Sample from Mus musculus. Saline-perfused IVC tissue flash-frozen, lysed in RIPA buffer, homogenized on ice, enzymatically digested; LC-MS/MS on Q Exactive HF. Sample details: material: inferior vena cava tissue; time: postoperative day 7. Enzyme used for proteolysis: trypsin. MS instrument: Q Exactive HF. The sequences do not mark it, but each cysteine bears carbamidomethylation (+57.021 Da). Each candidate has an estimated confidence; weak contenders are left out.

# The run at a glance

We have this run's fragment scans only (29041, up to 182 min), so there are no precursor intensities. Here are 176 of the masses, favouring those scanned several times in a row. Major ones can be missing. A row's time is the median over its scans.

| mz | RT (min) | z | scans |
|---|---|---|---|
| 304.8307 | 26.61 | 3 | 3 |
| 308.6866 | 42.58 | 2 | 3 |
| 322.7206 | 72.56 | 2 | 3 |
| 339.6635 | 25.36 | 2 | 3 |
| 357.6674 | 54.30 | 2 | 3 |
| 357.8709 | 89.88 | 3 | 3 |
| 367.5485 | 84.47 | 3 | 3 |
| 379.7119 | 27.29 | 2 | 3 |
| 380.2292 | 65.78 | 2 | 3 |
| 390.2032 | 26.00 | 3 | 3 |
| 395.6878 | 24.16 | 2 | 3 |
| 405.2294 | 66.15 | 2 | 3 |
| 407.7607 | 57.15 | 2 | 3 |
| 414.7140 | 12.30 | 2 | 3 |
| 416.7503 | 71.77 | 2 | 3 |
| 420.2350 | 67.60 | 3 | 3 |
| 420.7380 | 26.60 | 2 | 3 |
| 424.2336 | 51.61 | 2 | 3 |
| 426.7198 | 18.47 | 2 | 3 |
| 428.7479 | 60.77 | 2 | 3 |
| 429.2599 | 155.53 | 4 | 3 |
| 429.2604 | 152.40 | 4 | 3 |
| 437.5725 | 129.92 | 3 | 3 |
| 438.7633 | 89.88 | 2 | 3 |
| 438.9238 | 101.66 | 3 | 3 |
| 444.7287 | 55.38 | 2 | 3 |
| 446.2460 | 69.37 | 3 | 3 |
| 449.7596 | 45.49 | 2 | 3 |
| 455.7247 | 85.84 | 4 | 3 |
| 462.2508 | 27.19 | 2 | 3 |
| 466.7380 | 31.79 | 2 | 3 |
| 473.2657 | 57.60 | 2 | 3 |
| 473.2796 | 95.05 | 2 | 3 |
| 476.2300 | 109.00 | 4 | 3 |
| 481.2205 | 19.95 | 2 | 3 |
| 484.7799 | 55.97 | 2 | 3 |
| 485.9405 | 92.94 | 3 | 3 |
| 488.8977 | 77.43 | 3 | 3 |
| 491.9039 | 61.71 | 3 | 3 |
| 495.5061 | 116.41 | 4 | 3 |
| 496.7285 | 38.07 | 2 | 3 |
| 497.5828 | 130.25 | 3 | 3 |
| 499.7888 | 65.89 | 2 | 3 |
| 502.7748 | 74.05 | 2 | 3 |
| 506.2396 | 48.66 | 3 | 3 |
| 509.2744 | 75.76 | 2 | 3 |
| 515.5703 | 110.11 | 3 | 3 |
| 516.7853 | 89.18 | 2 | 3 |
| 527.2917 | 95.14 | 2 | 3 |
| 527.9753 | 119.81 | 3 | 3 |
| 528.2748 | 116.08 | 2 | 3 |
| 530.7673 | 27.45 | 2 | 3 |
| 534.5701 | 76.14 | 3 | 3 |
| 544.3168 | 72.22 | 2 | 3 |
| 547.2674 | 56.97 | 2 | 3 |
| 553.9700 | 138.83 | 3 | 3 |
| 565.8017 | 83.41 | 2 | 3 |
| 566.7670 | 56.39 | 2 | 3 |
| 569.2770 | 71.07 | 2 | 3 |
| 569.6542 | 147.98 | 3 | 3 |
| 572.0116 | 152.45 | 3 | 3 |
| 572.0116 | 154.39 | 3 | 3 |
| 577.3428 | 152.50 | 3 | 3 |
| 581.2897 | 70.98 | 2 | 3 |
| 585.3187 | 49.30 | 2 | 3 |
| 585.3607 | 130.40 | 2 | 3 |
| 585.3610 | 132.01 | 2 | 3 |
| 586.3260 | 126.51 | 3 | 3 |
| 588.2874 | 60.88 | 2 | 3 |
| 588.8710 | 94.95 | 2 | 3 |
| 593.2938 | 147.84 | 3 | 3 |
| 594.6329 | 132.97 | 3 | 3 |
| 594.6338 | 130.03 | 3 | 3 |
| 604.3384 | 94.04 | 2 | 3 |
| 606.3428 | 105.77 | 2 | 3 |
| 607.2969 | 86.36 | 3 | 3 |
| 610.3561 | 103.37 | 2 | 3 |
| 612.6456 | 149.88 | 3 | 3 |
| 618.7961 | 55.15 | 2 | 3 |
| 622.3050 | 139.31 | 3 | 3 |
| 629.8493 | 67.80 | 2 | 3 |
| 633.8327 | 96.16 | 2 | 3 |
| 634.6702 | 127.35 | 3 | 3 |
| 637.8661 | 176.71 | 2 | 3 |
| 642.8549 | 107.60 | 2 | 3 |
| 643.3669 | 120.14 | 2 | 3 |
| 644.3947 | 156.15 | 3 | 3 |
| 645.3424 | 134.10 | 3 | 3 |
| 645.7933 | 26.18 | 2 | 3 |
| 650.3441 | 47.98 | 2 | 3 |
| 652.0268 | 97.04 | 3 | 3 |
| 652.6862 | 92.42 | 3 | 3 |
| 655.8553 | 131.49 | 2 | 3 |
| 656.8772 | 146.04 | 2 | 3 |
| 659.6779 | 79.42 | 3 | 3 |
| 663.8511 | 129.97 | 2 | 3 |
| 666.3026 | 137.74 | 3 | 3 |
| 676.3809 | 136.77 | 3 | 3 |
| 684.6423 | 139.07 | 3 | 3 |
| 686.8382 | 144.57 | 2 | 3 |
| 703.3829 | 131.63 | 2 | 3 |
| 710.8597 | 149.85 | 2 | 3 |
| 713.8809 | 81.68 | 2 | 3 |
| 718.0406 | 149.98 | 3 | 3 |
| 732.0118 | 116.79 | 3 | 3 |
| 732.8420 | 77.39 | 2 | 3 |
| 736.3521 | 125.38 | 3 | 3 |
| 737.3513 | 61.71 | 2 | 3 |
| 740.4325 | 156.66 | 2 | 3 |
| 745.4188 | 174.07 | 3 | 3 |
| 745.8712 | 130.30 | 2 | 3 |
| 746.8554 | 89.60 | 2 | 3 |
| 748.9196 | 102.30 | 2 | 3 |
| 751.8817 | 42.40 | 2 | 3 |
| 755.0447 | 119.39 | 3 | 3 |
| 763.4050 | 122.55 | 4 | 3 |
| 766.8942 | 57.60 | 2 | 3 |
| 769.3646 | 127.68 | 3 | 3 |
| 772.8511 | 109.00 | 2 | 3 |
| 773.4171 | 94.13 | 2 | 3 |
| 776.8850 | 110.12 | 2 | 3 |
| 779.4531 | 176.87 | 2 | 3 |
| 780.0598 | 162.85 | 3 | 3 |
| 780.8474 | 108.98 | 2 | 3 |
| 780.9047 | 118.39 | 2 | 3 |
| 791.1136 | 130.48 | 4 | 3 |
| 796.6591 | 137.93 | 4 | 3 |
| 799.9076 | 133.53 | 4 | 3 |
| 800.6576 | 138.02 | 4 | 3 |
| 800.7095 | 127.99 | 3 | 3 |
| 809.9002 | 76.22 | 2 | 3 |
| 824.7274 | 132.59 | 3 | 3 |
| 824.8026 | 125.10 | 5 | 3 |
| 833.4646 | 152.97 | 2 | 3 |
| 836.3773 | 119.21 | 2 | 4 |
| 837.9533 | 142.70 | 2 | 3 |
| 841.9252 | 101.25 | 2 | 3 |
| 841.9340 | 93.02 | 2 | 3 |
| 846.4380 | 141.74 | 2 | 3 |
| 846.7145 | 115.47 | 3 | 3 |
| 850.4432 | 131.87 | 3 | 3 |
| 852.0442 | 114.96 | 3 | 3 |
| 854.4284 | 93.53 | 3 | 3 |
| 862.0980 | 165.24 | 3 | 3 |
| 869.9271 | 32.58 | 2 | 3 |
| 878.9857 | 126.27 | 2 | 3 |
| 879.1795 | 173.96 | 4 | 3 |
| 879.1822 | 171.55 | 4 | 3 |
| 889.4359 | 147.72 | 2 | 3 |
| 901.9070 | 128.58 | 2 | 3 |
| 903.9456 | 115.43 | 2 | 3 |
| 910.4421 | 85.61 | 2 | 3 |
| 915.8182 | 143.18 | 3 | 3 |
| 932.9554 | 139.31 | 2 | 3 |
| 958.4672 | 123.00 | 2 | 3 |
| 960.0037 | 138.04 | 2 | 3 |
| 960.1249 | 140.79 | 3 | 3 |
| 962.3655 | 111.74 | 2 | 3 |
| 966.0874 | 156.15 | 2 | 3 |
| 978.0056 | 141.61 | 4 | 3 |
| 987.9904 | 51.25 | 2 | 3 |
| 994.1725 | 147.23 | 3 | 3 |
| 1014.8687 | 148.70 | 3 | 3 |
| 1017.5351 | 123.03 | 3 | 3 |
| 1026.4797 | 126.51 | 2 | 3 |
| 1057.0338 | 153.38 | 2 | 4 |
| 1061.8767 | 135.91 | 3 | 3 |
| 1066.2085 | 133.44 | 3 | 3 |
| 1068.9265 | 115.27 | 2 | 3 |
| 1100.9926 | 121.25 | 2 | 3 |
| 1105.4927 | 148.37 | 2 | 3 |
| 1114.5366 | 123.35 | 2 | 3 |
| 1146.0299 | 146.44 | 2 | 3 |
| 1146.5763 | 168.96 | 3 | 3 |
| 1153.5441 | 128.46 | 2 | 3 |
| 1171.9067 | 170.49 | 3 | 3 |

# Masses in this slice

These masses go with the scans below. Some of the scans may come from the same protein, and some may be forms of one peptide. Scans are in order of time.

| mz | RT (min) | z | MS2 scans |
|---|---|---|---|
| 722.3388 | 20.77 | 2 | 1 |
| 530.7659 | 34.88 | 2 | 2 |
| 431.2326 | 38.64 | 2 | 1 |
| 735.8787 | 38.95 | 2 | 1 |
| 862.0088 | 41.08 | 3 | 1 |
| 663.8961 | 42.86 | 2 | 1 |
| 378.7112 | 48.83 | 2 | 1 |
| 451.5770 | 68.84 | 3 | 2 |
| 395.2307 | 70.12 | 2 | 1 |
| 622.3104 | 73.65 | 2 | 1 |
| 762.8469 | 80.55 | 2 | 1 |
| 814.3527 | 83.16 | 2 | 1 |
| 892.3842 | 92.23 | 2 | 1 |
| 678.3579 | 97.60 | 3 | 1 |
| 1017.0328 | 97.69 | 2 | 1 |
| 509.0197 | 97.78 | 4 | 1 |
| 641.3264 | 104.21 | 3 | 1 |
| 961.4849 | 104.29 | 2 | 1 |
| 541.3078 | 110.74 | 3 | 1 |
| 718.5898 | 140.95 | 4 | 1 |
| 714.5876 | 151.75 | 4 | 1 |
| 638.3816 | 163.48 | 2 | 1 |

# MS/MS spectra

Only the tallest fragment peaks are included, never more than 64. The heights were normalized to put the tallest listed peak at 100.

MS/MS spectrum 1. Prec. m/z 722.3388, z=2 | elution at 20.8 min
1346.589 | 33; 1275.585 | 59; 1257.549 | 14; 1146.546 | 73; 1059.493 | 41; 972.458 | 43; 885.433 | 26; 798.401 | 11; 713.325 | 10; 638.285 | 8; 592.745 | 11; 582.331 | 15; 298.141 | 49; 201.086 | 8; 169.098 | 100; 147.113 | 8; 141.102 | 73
Explained peaks:
147.113  y1
582.331  y6
798.401  y8
885.433  y9
972.458  y10
1059.493  y11
1146.546  y12
1275.585  y13
638.285  y13++
169.098  b2
298.141  b3
592.745  b13++
1257.549  y13-H2O
141.102  a2
713.325  prec-H2O++
201.086  internal AE
ID: PAESSSSSEGHGALK
Chance of being right: 99%

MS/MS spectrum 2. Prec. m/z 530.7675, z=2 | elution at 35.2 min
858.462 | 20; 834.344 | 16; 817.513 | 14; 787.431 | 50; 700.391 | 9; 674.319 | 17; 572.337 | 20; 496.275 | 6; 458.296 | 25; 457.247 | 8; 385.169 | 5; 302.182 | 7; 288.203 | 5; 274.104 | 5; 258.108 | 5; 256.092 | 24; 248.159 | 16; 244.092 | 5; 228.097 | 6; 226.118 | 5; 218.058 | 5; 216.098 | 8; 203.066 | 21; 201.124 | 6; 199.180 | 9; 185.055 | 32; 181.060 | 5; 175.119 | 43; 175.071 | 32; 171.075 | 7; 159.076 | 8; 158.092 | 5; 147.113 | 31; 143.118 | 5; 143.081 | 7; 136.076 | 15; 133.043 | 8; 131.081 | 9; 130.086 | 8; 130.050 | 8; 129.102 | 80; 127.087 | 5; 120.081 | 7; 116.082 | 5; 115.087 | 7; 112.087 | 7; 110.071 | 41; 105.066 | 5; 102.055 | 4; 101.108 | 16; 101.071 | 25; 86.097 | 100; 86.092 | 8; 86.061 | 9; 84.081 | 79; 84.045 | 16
Explained peaks:
147.113  y1
248.159  y2
458.296  y4
572.337  y5
700.391  y6
787.431  y7
858.462  y8
203.066  b2
274.104  b3
129.102  y1-H2O
130.086  y1-NH3
185.055  b2-H2O
256.092  b3-H2O
175.071  a2
131.081  internal SA-CO
159.076  internal SA
216.098  internal SQ
84.045  Imm-Q-NH3
84.081  Imm-K-NH3
86.097  Imm-L/I
101.071  Imm-Q
101.108  Imm-K
ID: DSASQNPLTK
Chance of being right: 99%

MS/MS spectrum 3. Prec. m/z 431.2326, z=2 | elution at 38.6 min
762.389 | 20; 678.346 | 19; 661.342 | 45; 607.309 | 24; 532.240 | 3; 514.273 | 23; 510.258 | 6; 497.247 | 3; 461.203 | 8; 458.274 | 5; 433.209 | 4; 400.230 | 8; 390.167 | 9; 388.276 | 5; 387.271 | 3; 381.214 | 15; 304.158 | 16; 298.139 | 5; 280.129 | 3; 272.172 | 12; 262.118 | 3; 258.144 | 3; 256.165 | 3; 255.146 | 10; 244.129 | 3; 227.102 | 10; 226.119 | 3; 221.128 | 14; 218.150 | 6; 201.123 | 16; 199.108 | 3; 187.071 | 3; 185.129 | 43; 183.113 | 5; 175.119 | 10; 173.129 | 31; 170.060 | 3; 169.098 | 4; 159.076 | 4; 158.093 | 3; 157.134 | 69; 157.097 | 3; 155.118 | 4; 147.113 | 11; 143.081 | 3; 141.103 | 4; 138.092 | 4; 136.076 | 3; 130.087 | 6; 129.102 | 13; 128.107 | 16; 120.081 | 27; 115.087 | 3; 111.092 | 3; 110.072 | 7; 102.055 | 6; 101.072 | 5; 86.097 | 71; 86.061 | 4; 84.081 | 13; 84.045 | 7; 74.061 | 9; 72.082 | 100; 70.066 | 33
Explained peaks:
175.119  y1
272.172  y2
400.230  y3
514.273  y4
661.342  y5
762.389  y6
201.123  b2
158.093  y1-NH3
255.146  y2-NH3
497.247  y4-NH3
183.113  b2-H2O
173.129  a2
226.119  internal QP
262.118  internal FN
70.066  Imm-P
72.082  Imm-V
74.061  Imm-T
84.045  Imm-Q-NH3
101.072  Imm-Q
120.081  Imm-F
ID: VTFNQPR
Chance of being right: 99%

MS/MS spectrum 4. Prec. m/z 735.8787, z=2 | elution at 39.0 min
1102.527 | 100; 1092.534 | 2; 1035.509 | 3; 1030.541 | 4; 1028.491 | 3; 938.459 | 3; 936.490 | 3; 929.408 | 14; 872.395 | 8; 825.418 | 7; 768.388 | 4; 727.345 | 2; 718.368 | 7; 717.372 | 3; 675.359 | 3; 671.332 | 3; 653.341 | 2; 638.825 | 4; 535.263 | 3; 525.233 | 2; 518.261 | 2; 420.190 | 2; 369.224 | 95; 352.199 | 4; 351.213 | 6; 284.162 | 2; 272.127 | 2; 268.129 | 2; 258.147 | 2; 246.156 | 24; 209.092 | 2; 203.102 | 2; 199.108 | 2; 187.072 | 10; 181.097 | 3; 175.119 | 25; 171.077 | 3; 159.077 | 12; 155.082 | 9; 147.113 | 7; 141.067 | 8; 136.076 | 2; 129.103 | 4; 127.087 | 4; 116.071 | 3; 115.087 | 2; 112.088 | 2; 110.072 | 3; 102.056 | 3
Explained peaks:
175.119  y1
369.224  y3
936.490  y8
535.263  b4
1102.527  b9
351.213  y3-H2O
352.199  y3-NH3
112.088  Imm-R-NH3
136.076  Imm-Y
ID: YNTRPLNQDPPR
Chance of being right: 70%

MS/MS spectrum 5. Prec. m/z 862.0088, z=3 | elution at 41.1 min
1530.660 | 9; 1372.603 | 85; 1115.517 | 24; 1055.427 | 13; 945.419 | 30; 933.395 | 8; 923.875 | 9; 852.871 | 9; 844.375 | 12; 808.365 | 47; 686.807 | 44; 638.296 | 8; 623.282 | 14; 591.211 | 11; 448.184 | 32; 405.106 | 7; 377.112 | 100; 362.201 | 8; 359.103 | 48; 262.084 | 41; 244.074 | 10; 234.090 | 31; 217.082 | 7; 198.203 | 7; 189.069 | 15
Explained peaks:
362.201  y3
623.282  y5
808.365  y7
945.419  y8
1115.517  y10
1372.603  y12
686.807  y12++
1530.660  y14
852.871  y16++
262.084  b2
377.112  b3
591.211  b5
844.375  y16-NH3++
923.875  y17-H2O++
244.074  b2-H2O
359.103  b3-H2O
234.090  a2
217.082  internal TD
405.106  internal DEC
ID: CTDVDECSSGTPCGLHGQCTNTK
Chance of being right: 99%

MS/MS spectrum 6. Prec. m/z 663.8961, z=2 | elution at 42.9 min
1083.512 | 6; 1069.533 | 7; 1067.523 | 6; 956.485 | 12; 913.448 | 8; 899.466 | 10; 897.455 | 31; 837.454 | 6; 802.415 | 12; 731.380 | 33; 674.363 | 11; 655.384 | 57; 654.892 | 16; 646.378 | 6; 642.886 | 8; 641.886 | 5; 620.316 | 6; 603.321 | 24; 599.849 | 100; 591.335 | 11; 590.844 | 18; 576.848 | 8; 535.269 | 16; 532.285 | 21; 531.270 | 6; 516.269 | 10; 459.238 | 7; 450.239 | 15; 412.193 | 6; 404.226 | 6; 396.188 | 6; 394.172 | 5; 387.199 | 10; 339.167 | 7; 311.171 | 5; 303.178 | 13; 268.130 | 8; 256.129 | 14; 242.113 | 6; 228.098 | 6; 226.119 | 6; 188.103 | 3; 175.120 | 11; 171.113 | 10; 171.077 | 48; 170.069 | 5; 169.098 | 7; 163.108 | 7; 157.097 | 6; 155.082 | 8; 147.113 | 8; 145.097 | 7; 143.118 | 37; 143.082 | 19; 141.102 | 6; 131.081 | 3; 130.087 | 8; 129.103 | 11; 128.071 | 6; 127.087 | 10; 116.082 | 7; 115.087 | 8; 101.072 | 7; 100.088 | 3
Explained peaks:
175.120  y1
303.178  y2
404.226  y3
532.285  y4
603.321  y5
731.380  y6
387.199  y3-NH3
654.892  prec-H2O++
655.384  prec-NH3++
101.072  Imm-Q
ID: LLLKQQAQTQR
Chance of being right: 90%

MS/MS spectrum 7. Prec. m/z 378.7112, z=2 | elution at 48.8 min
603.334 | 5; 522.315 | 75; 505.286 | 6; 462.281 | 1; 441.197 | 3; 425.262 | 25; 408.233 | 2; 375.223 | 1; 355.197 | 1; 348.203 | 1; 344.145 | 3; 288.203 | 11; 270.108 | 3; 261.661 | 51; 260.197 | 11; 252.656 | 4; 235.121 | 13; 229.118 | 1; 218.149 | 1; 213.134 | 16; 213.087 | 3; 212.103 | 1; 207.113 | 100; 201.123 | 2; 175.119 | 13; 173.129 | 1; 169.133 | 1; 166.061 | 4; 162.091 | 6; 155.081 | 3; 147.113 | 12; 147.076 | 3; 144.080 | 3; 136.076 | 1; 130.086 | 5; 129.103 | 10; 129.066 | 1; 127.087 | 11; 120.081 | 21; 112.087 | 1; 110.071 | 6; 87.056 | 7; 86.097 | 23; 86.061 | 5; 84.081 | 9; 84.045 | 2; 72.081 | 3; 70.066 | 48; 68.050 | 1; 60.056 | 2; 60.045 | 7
Explained peaks: no ion series assigned
ID: unknown

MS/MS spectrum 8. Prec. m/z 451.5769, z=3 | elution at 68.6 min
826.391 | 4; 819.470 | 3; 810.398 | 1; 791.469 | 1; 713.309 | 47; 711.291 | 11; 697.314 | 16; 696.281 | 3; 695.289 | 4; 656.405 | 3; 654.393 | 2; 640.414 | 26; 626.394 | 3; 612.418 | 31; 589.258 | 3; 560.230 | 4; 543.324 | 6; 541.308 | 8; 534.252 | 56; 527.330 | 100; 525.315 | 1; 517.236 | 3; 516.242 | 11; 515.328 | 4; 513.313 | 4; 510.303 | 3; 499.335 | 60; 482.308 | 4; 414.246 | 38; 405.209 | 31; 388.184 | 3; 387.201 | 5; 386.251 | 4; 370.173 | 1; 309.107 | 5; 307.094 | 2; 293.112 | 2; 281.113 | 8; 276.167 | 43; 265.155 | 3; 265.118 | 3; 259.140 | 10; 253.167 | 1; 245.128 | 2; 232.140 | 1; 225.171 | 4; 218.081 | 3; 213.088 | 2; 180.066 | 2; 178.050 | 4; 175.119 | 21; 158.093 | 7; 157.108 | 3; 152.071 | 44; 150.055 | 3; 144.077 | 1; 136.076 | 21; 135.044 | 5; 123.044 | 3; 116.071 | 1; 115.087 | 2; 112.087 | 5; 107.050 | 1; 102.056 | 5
Explained peaks:
175.119  y1
713.309  y5
826.391  y6
527.330  b4
640.414  b5
157.108  y1-H2O
158.093  y1-NH3
695.289  y5-H2O
696.281  y5-NH3
510.303  b4-NH3
499.335  a4
612.418  a5
414.246  internal KER
102.056  Imm-E
112.087  Imm-R-NH3
136.076  Imm-Y
ID: IKERIQSCYR
Chance of being right: 55%

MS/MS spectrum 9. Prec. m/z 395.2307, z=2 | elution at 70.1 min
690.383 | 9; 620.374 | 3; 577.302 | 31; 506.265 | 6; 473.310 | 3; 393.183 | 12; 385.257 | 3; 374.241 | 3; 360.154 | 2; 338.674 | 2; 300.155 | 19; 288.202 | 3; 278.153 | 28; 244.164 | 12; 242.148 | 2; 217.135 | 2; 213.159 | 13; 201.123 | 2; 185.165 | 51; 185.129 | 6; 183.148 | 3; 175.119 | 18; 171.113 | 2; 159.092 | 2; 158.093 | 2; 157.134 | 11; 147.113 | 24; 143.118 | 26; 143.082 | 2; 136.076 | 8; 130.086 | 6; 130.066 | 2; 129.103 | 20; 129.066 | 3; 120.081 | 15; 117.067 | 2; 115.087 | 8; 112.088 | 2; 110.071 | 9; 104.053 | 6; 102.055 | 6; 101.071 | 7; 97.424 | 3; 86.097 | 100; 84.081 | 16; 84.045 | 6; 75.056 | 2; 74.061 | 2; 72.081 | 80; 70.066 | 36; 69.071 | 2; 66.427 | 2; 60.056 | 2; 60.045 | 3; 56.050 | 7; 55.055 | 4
Explained peaks:
147.113  y1
278.153  y2
393.183  y3
506.265  y4
577.302  y5
690.383  y6
213.159  b2
129.103  y1-H2O
130.086  y1-NH3
185.165  a2
157.134  internal LA-CO
185.129  internal LA
300.155  internal AID
72.081  Imm-V
84.081  Imm-K-NH3
86.097  Imm-L/I
104.053  Imm-M
ID: VLAIDMK
Chance of being right: 99%

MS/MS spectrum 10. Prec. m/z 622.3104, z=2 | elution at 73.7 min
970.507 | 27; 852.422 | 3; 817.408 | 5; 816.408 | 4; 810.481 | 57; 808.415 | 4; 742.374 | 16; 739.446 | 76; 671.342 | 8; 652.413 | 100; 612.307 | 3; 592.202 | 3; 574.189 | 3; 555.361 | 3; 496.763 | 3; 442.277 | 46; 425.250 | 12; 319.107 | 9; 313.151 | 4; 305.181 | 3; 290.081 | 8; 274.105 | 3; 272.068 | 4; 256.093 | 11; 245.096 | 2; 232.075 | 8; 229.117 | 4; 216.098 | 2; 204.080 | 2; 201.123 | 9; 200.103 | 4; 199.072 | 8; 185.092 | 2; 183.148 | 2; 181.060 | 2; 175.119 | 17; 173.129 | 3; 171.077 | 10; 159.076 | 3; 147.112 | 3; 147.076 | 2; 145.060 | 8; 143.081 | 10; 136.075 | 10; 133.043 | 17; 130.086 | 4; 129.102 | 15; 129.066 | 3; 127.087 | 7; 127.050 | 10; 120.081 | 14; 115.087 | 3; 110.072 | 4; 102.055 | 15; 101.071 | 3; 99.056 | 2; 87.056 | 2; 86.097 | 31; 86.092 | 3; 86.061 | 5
Explained peaks:
175.119  y1
442.277  y4
555.361  y5
652.413  y6
739.446  y7
810.481  y8
970.507  y9
145.060  b2
274.105  b3
592.202  b6
425.250  y4-NH3
127.050  b2-H2O
256.093  b3-H2O
574.189  b6-H2O
159.076  internal AS
185.092  internal SP
204.080  internal CA-CO
232.075  internal CA
272.068  internal EC-H2O
290.081  internal EC
319.107  internal CAS
86.097  Imm-L/I
102.055  Imm-E
133.043  Imm-C(cam)
ID: GSECASPLPGLR
Chance of being right: 99%

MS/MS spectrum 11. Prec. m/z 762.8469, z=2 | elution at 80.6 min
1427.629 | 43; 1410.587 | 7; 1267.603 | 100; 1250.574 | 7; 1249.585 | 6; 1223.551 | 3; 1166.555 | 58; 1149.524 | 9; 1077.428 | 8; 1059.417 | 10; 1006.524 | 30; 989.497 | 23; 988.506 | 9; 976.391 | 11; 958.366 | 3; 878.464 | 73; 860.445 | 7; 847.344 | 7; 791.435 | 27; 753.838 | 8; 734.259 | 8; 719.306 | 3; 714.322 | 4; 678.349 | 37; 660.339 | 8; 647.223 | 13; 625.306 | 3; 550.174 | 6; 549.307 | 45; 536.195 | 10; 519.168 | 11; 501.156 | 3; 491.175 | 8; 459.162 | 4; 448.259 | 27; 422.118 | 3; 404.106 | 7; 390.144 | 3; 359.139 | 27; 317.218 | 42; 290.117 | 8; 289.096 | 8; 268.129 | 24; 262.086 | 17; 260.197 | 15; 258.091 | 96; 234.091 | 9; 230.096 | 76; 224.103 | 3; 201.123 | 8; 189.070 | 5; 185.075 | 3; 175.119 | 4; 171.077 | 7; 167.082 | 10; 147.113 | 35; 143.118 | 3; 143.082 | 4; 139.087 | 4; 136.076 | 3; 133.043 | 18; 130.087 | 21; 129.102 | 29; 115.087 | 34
Explained peaks:
147.113  y1
260.197  y2
317.218  y3
448.259  y4
549.307  y5
678.349  y6
791.435  y7
878.464  y8
1006.524  y9
1166.555  y10
1267.603  y11
1427.629  y12
714.322  y12++
258.091  b2
359.139  b3
519.168  b4
647.223  b5
734.259  b6
847.344  b7
976.391  b8
1077.428  b9
129.102  y1-H2O
130.087  y1-NH3
660.339  y6-H2O
988.506  y9-H2O
989.497  y9-NH3
1149.524  y10-NH3
1249.585  y11-H2O
1250.574  y11-NH3
625.306  y11-H2O++
501.156  b4-H2O
1059.417  b9-H2O
230.096  a2
491.175  a4
753.838  prec-H2O++
189.070  internal MG
201.123  internal SL
234.091  internal CT-CO
262.086  internal CT
289.096  internal CQ
290.117  internal TMG
390.144  internal TCQ
404.106  internal CTC-H2O
422.118  internal CTC
550.174  internal CTCQ
133.043  Imm-C(cam)
ID: PCTCQSLETMGLK
Chance of being right: 99%

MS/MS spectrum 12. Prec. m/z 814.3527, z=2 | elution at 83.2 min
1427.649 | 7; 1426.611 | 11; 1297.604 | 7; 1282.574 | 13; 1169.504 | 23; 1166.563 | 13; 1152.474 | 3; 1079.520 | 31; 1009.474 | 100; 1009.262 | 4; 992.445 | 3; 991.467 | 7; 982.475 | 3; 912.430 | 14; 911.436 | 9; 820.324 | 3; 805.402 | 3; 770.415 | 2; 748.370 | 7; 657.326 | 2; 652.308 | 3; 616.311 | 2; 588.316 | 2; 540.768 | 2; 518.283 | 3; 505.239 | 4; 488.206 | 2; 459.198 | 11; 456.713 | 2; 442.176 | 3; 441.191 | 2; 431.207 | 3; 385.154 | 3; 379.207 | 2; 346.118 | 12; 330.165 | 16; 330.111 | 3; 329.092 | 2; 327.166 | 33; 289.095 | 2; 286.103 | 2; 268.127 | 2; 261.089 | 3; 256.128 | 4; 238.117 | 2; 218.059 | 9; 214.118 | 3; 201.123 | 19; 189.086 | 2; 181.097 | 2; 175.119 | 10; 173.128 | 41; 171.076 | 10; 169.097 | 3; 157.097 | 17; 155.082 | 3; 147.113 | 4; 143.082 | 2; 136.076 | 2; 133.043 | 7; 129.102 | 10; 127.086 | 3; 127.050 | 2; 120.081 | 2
Explained peaks:
175.119  y1
379.207  y3
652.308  y6
912.430  y8
456.713  y8++
1009.474  y9
505.239  y9++
1169.504  y10
1282.574  y11
218.059  b2
346.118  b3
459.198  b4
991.467  y9-H2O
992.445  y9-NH3
1152.474  y10-NH3
329.092  b3-NH3
441.191  b4-H2O
442.176  b4-NH3
431.207  a4
289.095  internal CQ
120.081  Imm-F
133.043  Imm-C(cam)
136.076  Imm-Y
ID: GCQLCPPYGSEGFR
Chance of being right: 99%

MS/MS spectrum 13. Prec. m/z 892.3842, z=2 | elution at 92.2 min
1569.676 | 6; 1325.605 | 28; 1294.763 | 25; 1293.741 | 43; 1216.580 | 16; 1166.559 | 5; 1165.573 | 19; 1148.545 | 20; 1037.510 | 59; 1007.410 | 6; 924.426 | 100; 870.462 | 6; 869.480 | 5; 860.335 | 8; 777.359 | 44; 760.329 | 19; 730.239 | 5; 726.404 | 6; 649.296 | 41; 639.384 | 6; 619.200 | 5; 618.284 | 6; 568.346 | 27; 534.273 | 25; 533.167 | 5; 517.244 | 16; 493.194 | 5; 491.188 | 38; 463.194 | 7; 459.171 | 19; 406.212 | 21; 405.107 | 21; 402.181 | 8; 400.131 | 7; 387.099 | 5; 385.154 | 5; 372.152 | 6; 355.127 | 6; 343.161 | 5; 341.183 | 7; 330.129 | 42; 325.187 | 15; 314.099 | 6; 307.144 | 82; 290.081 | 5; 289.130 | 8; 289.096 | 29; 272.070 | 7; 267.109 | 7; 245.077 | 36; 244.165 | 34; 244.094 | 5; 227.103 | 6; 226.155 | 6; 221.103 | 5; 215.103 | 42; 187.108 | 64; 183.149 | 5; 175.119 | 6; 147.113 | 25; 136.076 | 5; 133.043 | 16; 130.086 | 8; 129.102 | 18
Explained peaks:
147.113  y1
307.144  y2
406.212  y3
534.273  y4
649.296  y5
777.359  y6
924.426  y7
1037.510  y8
1165.573  y9
1325.605  y10
1569.676  y12
215.103  b2
330.129  b3
459.171  b4
619.200  b5
860.335  b7
1007.410  b8
129.102  y1-H2O
130.086  y1-NH3
517.244  y4-NH3
760.329  y6-NH3
1148.545  y9-NH3
730.239  b6-NH3
187.108  a2
244.094  internal QD
245.077  internal DE
272.070  internal EC-H2O
289.096  internal CQ
290.081  internal EC
343.161  internal DQV
372.152  internal QDQ
387.099  internal DEC-H2O
402.181  internal CQL
405.107  internal DEC
533.167  internal DECQ
133.043  Imm-C(cam)
ID: DVDECQLFQDQVCK
Chance of being right: 99%

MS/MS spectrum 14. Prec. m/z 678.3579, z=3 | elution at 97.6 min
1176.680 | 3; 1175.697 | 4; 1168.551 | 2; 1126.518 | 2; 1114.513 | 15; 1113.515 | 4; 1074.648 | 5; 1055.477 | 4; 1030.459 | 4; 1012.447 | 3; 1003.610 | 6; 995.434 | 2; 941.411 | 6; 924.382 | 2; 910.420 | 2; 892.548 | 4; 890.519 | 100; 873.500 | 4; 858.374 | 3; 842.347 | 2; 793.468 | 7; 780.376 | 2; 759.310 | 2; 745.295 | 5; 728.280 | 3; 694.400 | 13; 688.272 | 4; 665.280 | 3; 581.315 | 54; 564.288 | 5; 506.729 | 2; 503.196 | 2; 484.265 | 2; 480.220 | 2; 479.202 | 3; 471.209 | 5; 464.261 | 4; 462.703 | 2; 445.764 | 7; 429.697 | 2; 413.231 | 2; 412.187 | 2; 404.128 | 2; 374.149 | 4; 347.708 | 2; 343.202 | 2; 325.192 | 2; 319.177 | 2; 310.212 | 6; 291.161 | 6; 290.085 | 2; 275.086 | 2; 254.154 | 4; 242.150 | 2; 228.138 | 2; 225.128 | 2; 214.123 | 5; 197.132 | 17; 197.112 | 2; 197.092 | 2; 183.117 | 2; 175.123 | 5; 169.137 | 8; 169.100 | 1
Explained peaks:
413.231  y3
484.265  y4
581.315  y5
291.161  y5++
694.400  y6
347.708  y6++
793.468  y7
890.519  y8
445.764  y8++
1003.610  y9
1074.648  y10
1175.697  y11
214.123  b2
374.149  b3
503.196  b4
688.272  b6
745.295  b7
858.374  b8
1030.459  b10
564.288  y5-NH3
873.500  y8-NH3
197.092  b2-NH3
728.280  b7-NH3
941.411  b9-H2O
1012.447  b10-H2O
1126.518  b11-NH3
310.212  internal LPV
ID: VNCEGQGLTALPVIPAHTR
Chance of being right: 99%

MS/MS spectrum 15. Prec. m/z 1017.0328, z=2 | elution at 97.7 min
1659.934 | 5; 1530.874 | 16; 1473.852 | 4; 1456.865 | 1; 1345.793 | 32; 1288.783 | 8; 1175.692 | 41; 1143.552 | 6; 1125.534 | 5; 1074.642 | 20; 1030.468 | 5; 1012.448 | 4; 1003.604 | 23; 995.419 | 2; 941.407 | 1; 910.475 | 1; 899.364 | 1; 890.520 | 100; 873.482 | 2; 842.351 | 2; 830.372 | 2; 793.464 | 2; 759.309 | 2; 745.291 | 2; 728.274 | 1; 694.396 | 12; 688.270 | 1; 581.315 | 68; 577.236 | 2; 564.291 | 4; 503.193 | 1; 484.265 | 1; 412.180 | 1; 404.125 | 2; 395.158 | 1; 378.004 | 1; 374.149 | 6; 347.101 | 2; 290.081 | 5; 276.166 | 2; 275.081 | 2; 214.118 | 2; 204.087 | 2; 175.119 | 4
The same neutral mass as scan 14, at another charge and at about the same time. The peaks in common include that scan's y4, y5, y6, y7, y8, y9, y10 and y11.
Explained peaks:
175.119  y1
276.166  y2
484.265  y4
581.315  y5
694.396  y6
793.464  y7
890.520  y8
1003.604  y9
1074.642  y10
1175.692  y11
1288.783  y12
1345.793  y13
1473.852  y14
1530.874  y15
1659.934  y16
910.475  y17++
214.118  b2
374.149  b3
503.193  b4
688.270  b6
745.291  b7
1030.468  b10
1143.552  b11
564.291  y5-NH3
728.274  b7-NH3
941.407  b9-H2O
1012.448  b10-H2O
1125.534  b11-H2O
275.081  internal NC
290.081  internal CE
347.101  internal CEG
404.125  internal NCE
ID: VNCEGQGLTALPVIPAHTR
Chance of being right: 99%

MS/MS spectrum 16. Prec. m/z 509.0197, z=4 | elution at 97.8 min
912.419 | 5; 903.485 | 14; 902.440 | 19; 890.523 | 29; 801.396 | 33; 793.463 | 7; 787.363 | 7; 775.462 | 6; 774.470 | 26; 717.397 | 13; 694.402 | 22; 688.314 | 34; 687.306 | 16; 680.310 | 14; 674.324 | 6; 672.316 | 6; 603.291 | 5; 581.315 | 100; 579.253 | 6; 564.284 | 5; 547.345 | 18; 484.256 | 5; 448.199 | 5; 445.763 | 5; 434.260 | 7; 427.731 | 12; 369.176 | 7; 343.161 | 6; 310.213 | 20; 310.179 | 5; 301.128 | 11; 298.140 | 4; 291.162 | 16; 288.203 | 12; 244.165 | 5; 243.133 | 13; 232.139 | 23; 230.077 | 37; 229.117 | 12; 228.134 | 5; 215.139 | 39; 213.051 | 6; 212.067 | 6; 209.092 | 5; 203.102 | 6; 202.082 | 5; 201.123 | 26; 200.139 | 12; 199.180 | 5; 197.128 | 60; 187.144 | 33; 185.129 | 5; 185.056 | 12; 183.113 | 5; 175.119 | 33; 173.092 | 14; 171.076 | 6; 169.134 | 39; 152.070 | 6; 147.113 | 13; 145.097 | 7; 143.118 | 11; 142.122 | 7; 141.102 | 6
Same neutral mass as scan 15, in a different charge state and at about the same time. The peaks in common include that scan's y1, y4, y5, y6, y7 and y8.
Explained peaks:
175.119  y1
484.256  y4
581.315  y5
291.162  y5++
694.402  y6
232.139  y6+++
793.463  y7
890.523  y8
445.763  y8++
564.284  y5-NH3
775.462  y7-H2O
310.213  internal LPV
ID: VNCEGQGLTALPVIPAHTR
Chance of being right: 90%

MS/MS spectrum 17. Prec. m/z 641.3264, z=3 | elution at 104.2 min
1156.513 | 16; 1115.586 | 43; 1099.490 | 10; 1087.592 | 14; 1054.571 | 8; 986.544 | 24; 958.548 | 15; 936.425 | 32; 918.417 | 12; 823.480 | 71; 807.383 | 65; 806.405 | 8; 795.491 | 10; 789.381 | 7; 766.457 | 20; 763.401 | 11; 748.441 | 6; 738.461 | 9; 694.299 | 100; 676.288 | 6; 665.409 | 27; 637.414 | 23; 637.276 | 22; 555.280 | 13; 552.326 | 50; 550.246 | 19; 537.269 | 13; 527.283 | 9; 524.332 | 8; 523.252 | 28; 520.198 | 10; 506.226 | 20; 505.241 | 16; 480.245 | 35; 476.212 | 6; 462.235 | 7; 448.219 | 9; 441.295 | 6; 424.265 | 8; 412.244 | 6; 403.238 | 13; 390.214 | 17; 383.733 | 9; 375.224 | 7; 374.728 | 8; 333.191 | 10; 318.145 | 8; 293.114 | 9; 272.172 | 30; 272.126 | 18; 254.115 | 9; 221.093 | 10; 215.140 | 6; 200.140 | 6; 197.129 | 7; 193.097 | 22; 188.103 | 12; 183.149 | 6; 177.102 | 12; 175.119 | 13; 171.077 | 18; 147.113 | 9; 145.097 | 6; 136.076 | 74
Explained peaks:
147.113  y1
333.191  y2
390.214  y3
550.246  y4
637.276  y5
694.299  y6
807.383  y7
936.425  y8
1099.490  y9
1156.513  y10
424.265  b4
552.326  b5
665.409  b6
766.457  b7
383.733  b7++
823.480  b8
412.244  b8++
986.544  b9
1115.586  b10
676.288  y6-H2O
918.417  y8-H2O
175.119  b3-H2O++
748.441  b7-H2O
374.728  b7-H2O++
403.238  b8-H2O++
524.332  a5
637.414  a6
738.461  a7
958.548  a9
1087.592  a10
193.097  internal GY-CO
197.129  internal LT-H2O
215.140  internal LT
221.093  internal GY
293.114  internal YE
136.076  Imm-Y
ID: RPLGQLTGYELGSCGWK
Chance of being right: 99%

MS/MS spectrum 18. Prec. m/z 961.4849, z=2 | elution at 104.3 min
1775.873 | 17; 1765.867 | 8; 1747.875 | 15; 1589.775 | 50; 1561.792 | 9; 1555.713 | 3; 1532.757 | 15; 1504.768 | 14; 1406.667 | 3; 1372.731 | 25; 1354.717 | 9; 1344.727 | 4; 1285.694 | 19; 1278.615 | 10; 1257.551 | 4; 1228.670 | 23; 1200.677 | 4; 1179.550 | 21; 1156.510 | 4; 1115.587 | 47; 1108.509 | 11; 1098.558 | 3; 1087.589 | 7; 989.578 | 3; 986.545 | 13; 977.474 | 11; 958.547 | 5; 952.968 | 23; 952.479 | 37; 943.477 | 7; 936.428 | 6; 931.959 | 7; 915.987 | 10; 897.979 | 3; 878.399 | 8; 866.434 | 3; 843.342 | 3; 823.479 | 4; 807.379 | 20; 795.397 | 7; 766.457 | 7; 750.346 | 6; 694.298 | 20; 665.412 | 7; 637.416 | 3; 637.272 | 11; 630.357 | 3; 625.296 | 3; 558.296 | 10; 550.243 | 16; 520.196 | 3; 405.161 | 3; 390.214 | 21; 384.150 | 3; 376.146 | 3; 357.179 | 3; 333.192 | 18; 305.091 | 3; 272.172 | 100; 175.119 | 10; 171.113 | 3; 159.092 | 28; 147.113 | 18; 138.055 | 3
The same neutral mass as scan 17, in a different charge state and at about the same time. Recurring here: that scan's y2, y3, y4, y5, y6, y7, y8 and y10.
Explained peaks:
147.113  y1
333.192  y2
390.214  y3
550.243  y4
637.272  y5
694.298  y6
807.379  y7
936.428  y8
1156.510  y10
1257.551  y11
1555.713  y14
1765.867  y16
665.412  b6
766.457  b7
823.479  b8
986.545  b9
1115.587  b10
558.296  b10++
1228.670  b11
1285.694  b12
1372.731  b13
1532.757  b14
1589.775  b15
795.397  b15++
1775.873  b16
1098.558  b10-NH3
1354.717  b13-H2O
637.416  a6
958.547  a9
1087.589  a10
1200.677  a11
1344.727  a13
1504.768  a14
952.479  prec-H2O++
952.968  prec-NH3++
171.113  internal LG
305.091  internal GSC
159.092  Imm-W
ID: RPLGQLTGYELGSCGWK
Chance of being right: 99%

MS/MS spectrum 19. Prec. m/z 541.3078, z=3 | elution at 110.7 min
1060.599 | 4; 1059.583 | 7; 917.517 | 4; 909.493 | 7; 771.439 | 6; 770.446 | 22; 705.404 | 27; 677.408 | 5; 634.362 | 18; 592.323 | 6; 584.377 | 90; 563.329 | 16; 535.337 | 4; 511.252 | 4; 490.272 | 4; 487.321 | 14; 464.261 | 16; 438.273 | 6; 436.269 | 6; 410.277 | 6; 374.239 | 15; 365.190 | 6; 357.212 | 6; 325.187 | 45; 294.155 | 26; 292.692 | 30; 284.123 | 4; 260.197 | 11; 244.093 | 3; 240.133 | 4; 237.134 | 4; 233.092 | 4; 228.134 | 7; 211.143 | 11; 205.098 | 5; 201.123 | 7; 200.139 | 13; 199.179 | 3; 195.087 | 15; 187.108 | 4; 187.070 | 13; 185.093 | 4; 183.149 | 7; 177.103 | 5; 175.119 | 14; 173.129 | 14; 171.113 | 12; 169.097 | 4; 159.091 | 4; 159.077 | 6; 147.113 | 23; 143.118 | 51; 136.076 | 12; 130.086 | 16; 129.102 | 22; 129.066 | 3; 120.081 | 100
Explained peaks:
147.113  y1
260.197  y2
374.239  y3
487.321  y4
584.377  y5
292.692  y5++
357.212  y6++
770.446  y7
917.517  y8
1059.583  y10
171.113  b2
464.261  b5
563.329  b6
634.362  b7
705.404  b8
909.493  b10
129.102  y1-H2O
130.086  y1-NH3
143.118  a2
436.269  a5
535.337  a6
677.408  a8
159.077  internal GE-CO
177.103  internal FG-CO
183.149  internal PL-CO
187.070  internal GE
195.087  internal GH
200.139  internal LN-CO
205.098  internal FG
211.143  internal PL
228.134  internal LN
237.134  internal HV
284.123  internal GEP
294.155  internal VGH
325.187  internal PLN
365.190  internal GHVA
438.273  internal PLNI
120.081  Imm-F
ID: GIVGHVAAFGEPLNIK
Chance of being right: 99%

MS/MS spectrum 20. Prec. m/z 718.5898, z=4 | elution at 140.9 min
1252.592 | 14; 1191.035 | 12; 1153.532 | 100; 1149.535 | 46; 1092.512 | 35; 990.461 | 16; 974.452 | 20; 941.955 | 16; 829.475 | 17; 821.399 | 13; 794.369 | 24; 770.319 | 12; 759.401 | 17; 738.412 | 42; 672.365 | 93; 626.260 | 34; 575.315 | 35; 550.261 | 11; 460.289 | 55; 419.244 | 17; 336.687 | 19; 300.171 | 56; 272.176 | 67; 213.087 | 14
Explained peaks:
460.289  y4
575.315  y5
672.365  y6
336.687  y6++
759.401  y7
990.461  y9
1153.532  y10
1252.592  y11
300.171  b2
794.369  b6
272.176  a2
213.087  internal PD
ID: LWLEDHMPEALM(ox)HVYCASPDLATR
Chance of being right: 50%
Alternative assignments: LWLEDHM(ox)PEALMHVYCASPDLATR, 40%
Same sequence; the site is what is uncertain.

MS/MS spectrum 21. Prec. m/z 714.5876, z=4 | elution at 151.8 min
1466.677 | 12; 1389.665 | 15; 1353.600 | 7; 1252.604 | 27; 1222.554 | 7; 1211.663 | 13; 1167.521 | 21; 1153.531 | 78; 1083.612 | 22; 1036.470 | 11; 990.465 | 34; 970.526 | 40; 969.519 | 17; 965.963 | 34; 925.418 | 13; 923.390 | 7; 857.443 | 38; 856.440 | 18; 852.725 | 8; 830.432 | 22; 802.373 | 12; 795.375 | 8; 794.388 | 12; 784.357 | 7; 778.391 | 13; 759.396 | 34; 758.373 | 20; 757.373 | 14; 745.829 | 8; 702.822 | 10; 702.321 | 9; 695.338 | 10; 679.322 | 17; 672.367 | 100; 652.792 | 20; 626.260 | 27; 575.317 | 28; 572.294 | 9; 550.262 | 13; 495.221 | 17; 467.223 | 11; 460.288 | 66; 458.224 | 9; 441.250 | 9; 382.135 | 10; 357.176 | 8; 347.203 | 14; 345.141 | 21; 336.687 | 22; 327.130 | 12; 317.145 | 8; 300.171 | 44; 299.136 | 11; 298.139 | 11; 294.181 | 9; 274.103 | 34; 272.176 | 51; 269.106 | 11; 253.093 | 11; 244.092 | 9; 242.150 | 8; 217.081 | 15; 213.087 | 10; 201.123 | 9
Explained peaks:
347.203  y3
460.288  y4
575.317  y5
672.367  y6
336.687  y6++
759.396  y7
830.432  y8
990.465  y9
1153.531  y10
1252.604  y11
1389.665  y12
695.338  y12++
965.963  y17++
852.725  y22+++
300.171  b2
794.388  b6
925.418  b7
1222.554  b10
1466.677  b12
802.373  b13++
272.176  a2
213.087  internal PD
253.093  internal DH
269.106  internal HM
298.139  internal PEA
382.135  internal EDH
495.221  internal LEDH
679.322  internal PEALMH
ID: LWLEDHMPEALMHVYCASPDLATR
Chance of being right: 99%

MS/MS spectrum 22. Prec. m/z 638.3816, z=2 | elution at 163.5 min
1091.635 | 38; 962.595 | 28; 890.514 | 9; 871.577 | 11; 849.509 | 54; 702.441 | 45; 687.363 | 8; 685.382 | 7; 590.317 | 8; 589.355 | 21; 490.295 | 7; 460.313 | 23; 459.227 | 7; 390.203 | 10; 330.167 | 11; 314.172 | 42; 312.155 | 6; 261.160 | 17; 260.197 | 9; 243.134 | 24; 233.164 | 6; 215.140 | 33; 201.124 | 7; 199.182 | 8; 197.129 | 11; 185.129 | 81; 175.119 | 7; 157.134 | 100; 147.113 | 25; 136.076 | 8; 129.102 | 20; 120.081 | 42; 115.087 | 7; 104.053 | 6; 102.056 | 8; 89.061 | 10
Explained peaks:
147.113  y1
260.197  y2
460.313  y4
589.355  y5
702.441  y6
849.509  y7
962.595  y8
1091.635  y9
185.129  b2
314.172  b3
129.102  y1-H2O
157.134  a2
201.124  internal SL
215.140  internal LE-CO
233.164  internal LF-CO
243.134  internal LE
261.160  internal LF
312.155  internal LES-H2O
330.167  internal LES
390.203  internal ELF
102.056  Imm-E
120.081  Imm-F
ID: ALELFLESLLK
Chance of being right: 99%

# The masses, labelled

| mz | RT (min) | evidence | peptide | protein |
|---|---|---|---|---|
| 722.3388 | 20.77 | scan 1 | PAESSSSSEGHGALK | Itgam |
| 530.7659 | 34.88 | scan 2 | DSASQNPLTK | Itgam |
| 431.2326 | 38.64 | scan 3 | VTFNQPR | Ltbp4 |
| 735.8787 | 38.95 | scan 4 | YNTRPLNQDPPR (uncertain) | Ltbp4, if the peptide is right |
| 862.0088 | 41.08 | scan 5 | CTDVDECSSGTPCGLHGQCTNTK | Ltbp4 |
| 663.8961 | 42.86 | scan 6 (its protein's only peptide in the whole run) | LLLKQQAQTQR | Txlnb (rests on one peptide) |
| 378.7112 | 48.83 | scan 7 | no label | - |
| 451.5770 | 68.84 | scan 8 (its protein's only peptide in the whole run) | IKERIQSCYR (uncertain) | Plxna1, if the peptide is right (rests on one peptide) |
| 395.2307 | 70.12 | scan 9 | VLAIDMK | Ephx2 |
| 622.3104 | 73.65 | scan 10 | GSECASPLPGLR | Ltbp4 |
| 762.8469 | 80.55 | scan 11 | PCTCQSLETMGLK | Gp9 |
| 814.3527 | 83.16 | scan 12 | GCQLCPPYGSEGFR | Ltbp4 |
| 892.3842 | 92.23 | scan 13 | DVDECQLFQDQVCK | Ltbp4 |
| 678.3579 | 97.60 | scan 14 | VNCEGQGLTALPVIPAHTR | Gp9 |
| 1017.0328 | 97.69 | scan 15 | VNCEGQGLTALPVIPAHTR | Gp9 |
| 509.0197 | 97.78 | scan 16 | VNCEGQGLTALPVIPAHTR | Gp9 |
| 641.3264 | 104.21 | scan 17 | RPLGQLTGYELGSCGWK | Gp9 |
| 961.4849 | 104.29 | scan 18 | RPLGQLTGYELGSCGWK | Gp9 |
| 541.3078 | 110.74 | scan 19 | GIVGHVAAFGEPLNIK | Pde5a |
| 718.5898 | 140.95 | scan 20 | LWLEDHMPEALM(ox)HVYCASPDLATR (site uncertain) | Gp9 |
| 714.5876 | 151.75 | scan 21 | LWLEDHMPEALMHVYCASPDLATR | Gp9 |
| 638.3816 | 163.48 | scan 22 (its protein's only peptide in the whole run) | ALELFLESLLK | Drap1 (rests on one peptide) |

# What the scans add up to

- Scans 1 and 2: 2 peptides of Integrin alpha-M (Itgam, P05555). These scans cover residues 831-840 and 847-861 of its 1153 residues.
- Scans 3, 5, 10, 12 and 13: 5 peptides of Latent-transforming growth factor beta-binding protein 4 (Ltbp4, Q8K4G1). These scans cover residues 294-305, 442-455, 485-491, 875-897 and 1295-1308 of its 1666 residues. Scan 4 may belong here too.
- Scans 11, 14, 15, 16, 17, 18, 20 and 21: 4 peptides of Platelet glycoprotein IX (Gp9, O88186). These scans cover residues 23-54 and 98-138 of its 177 residues.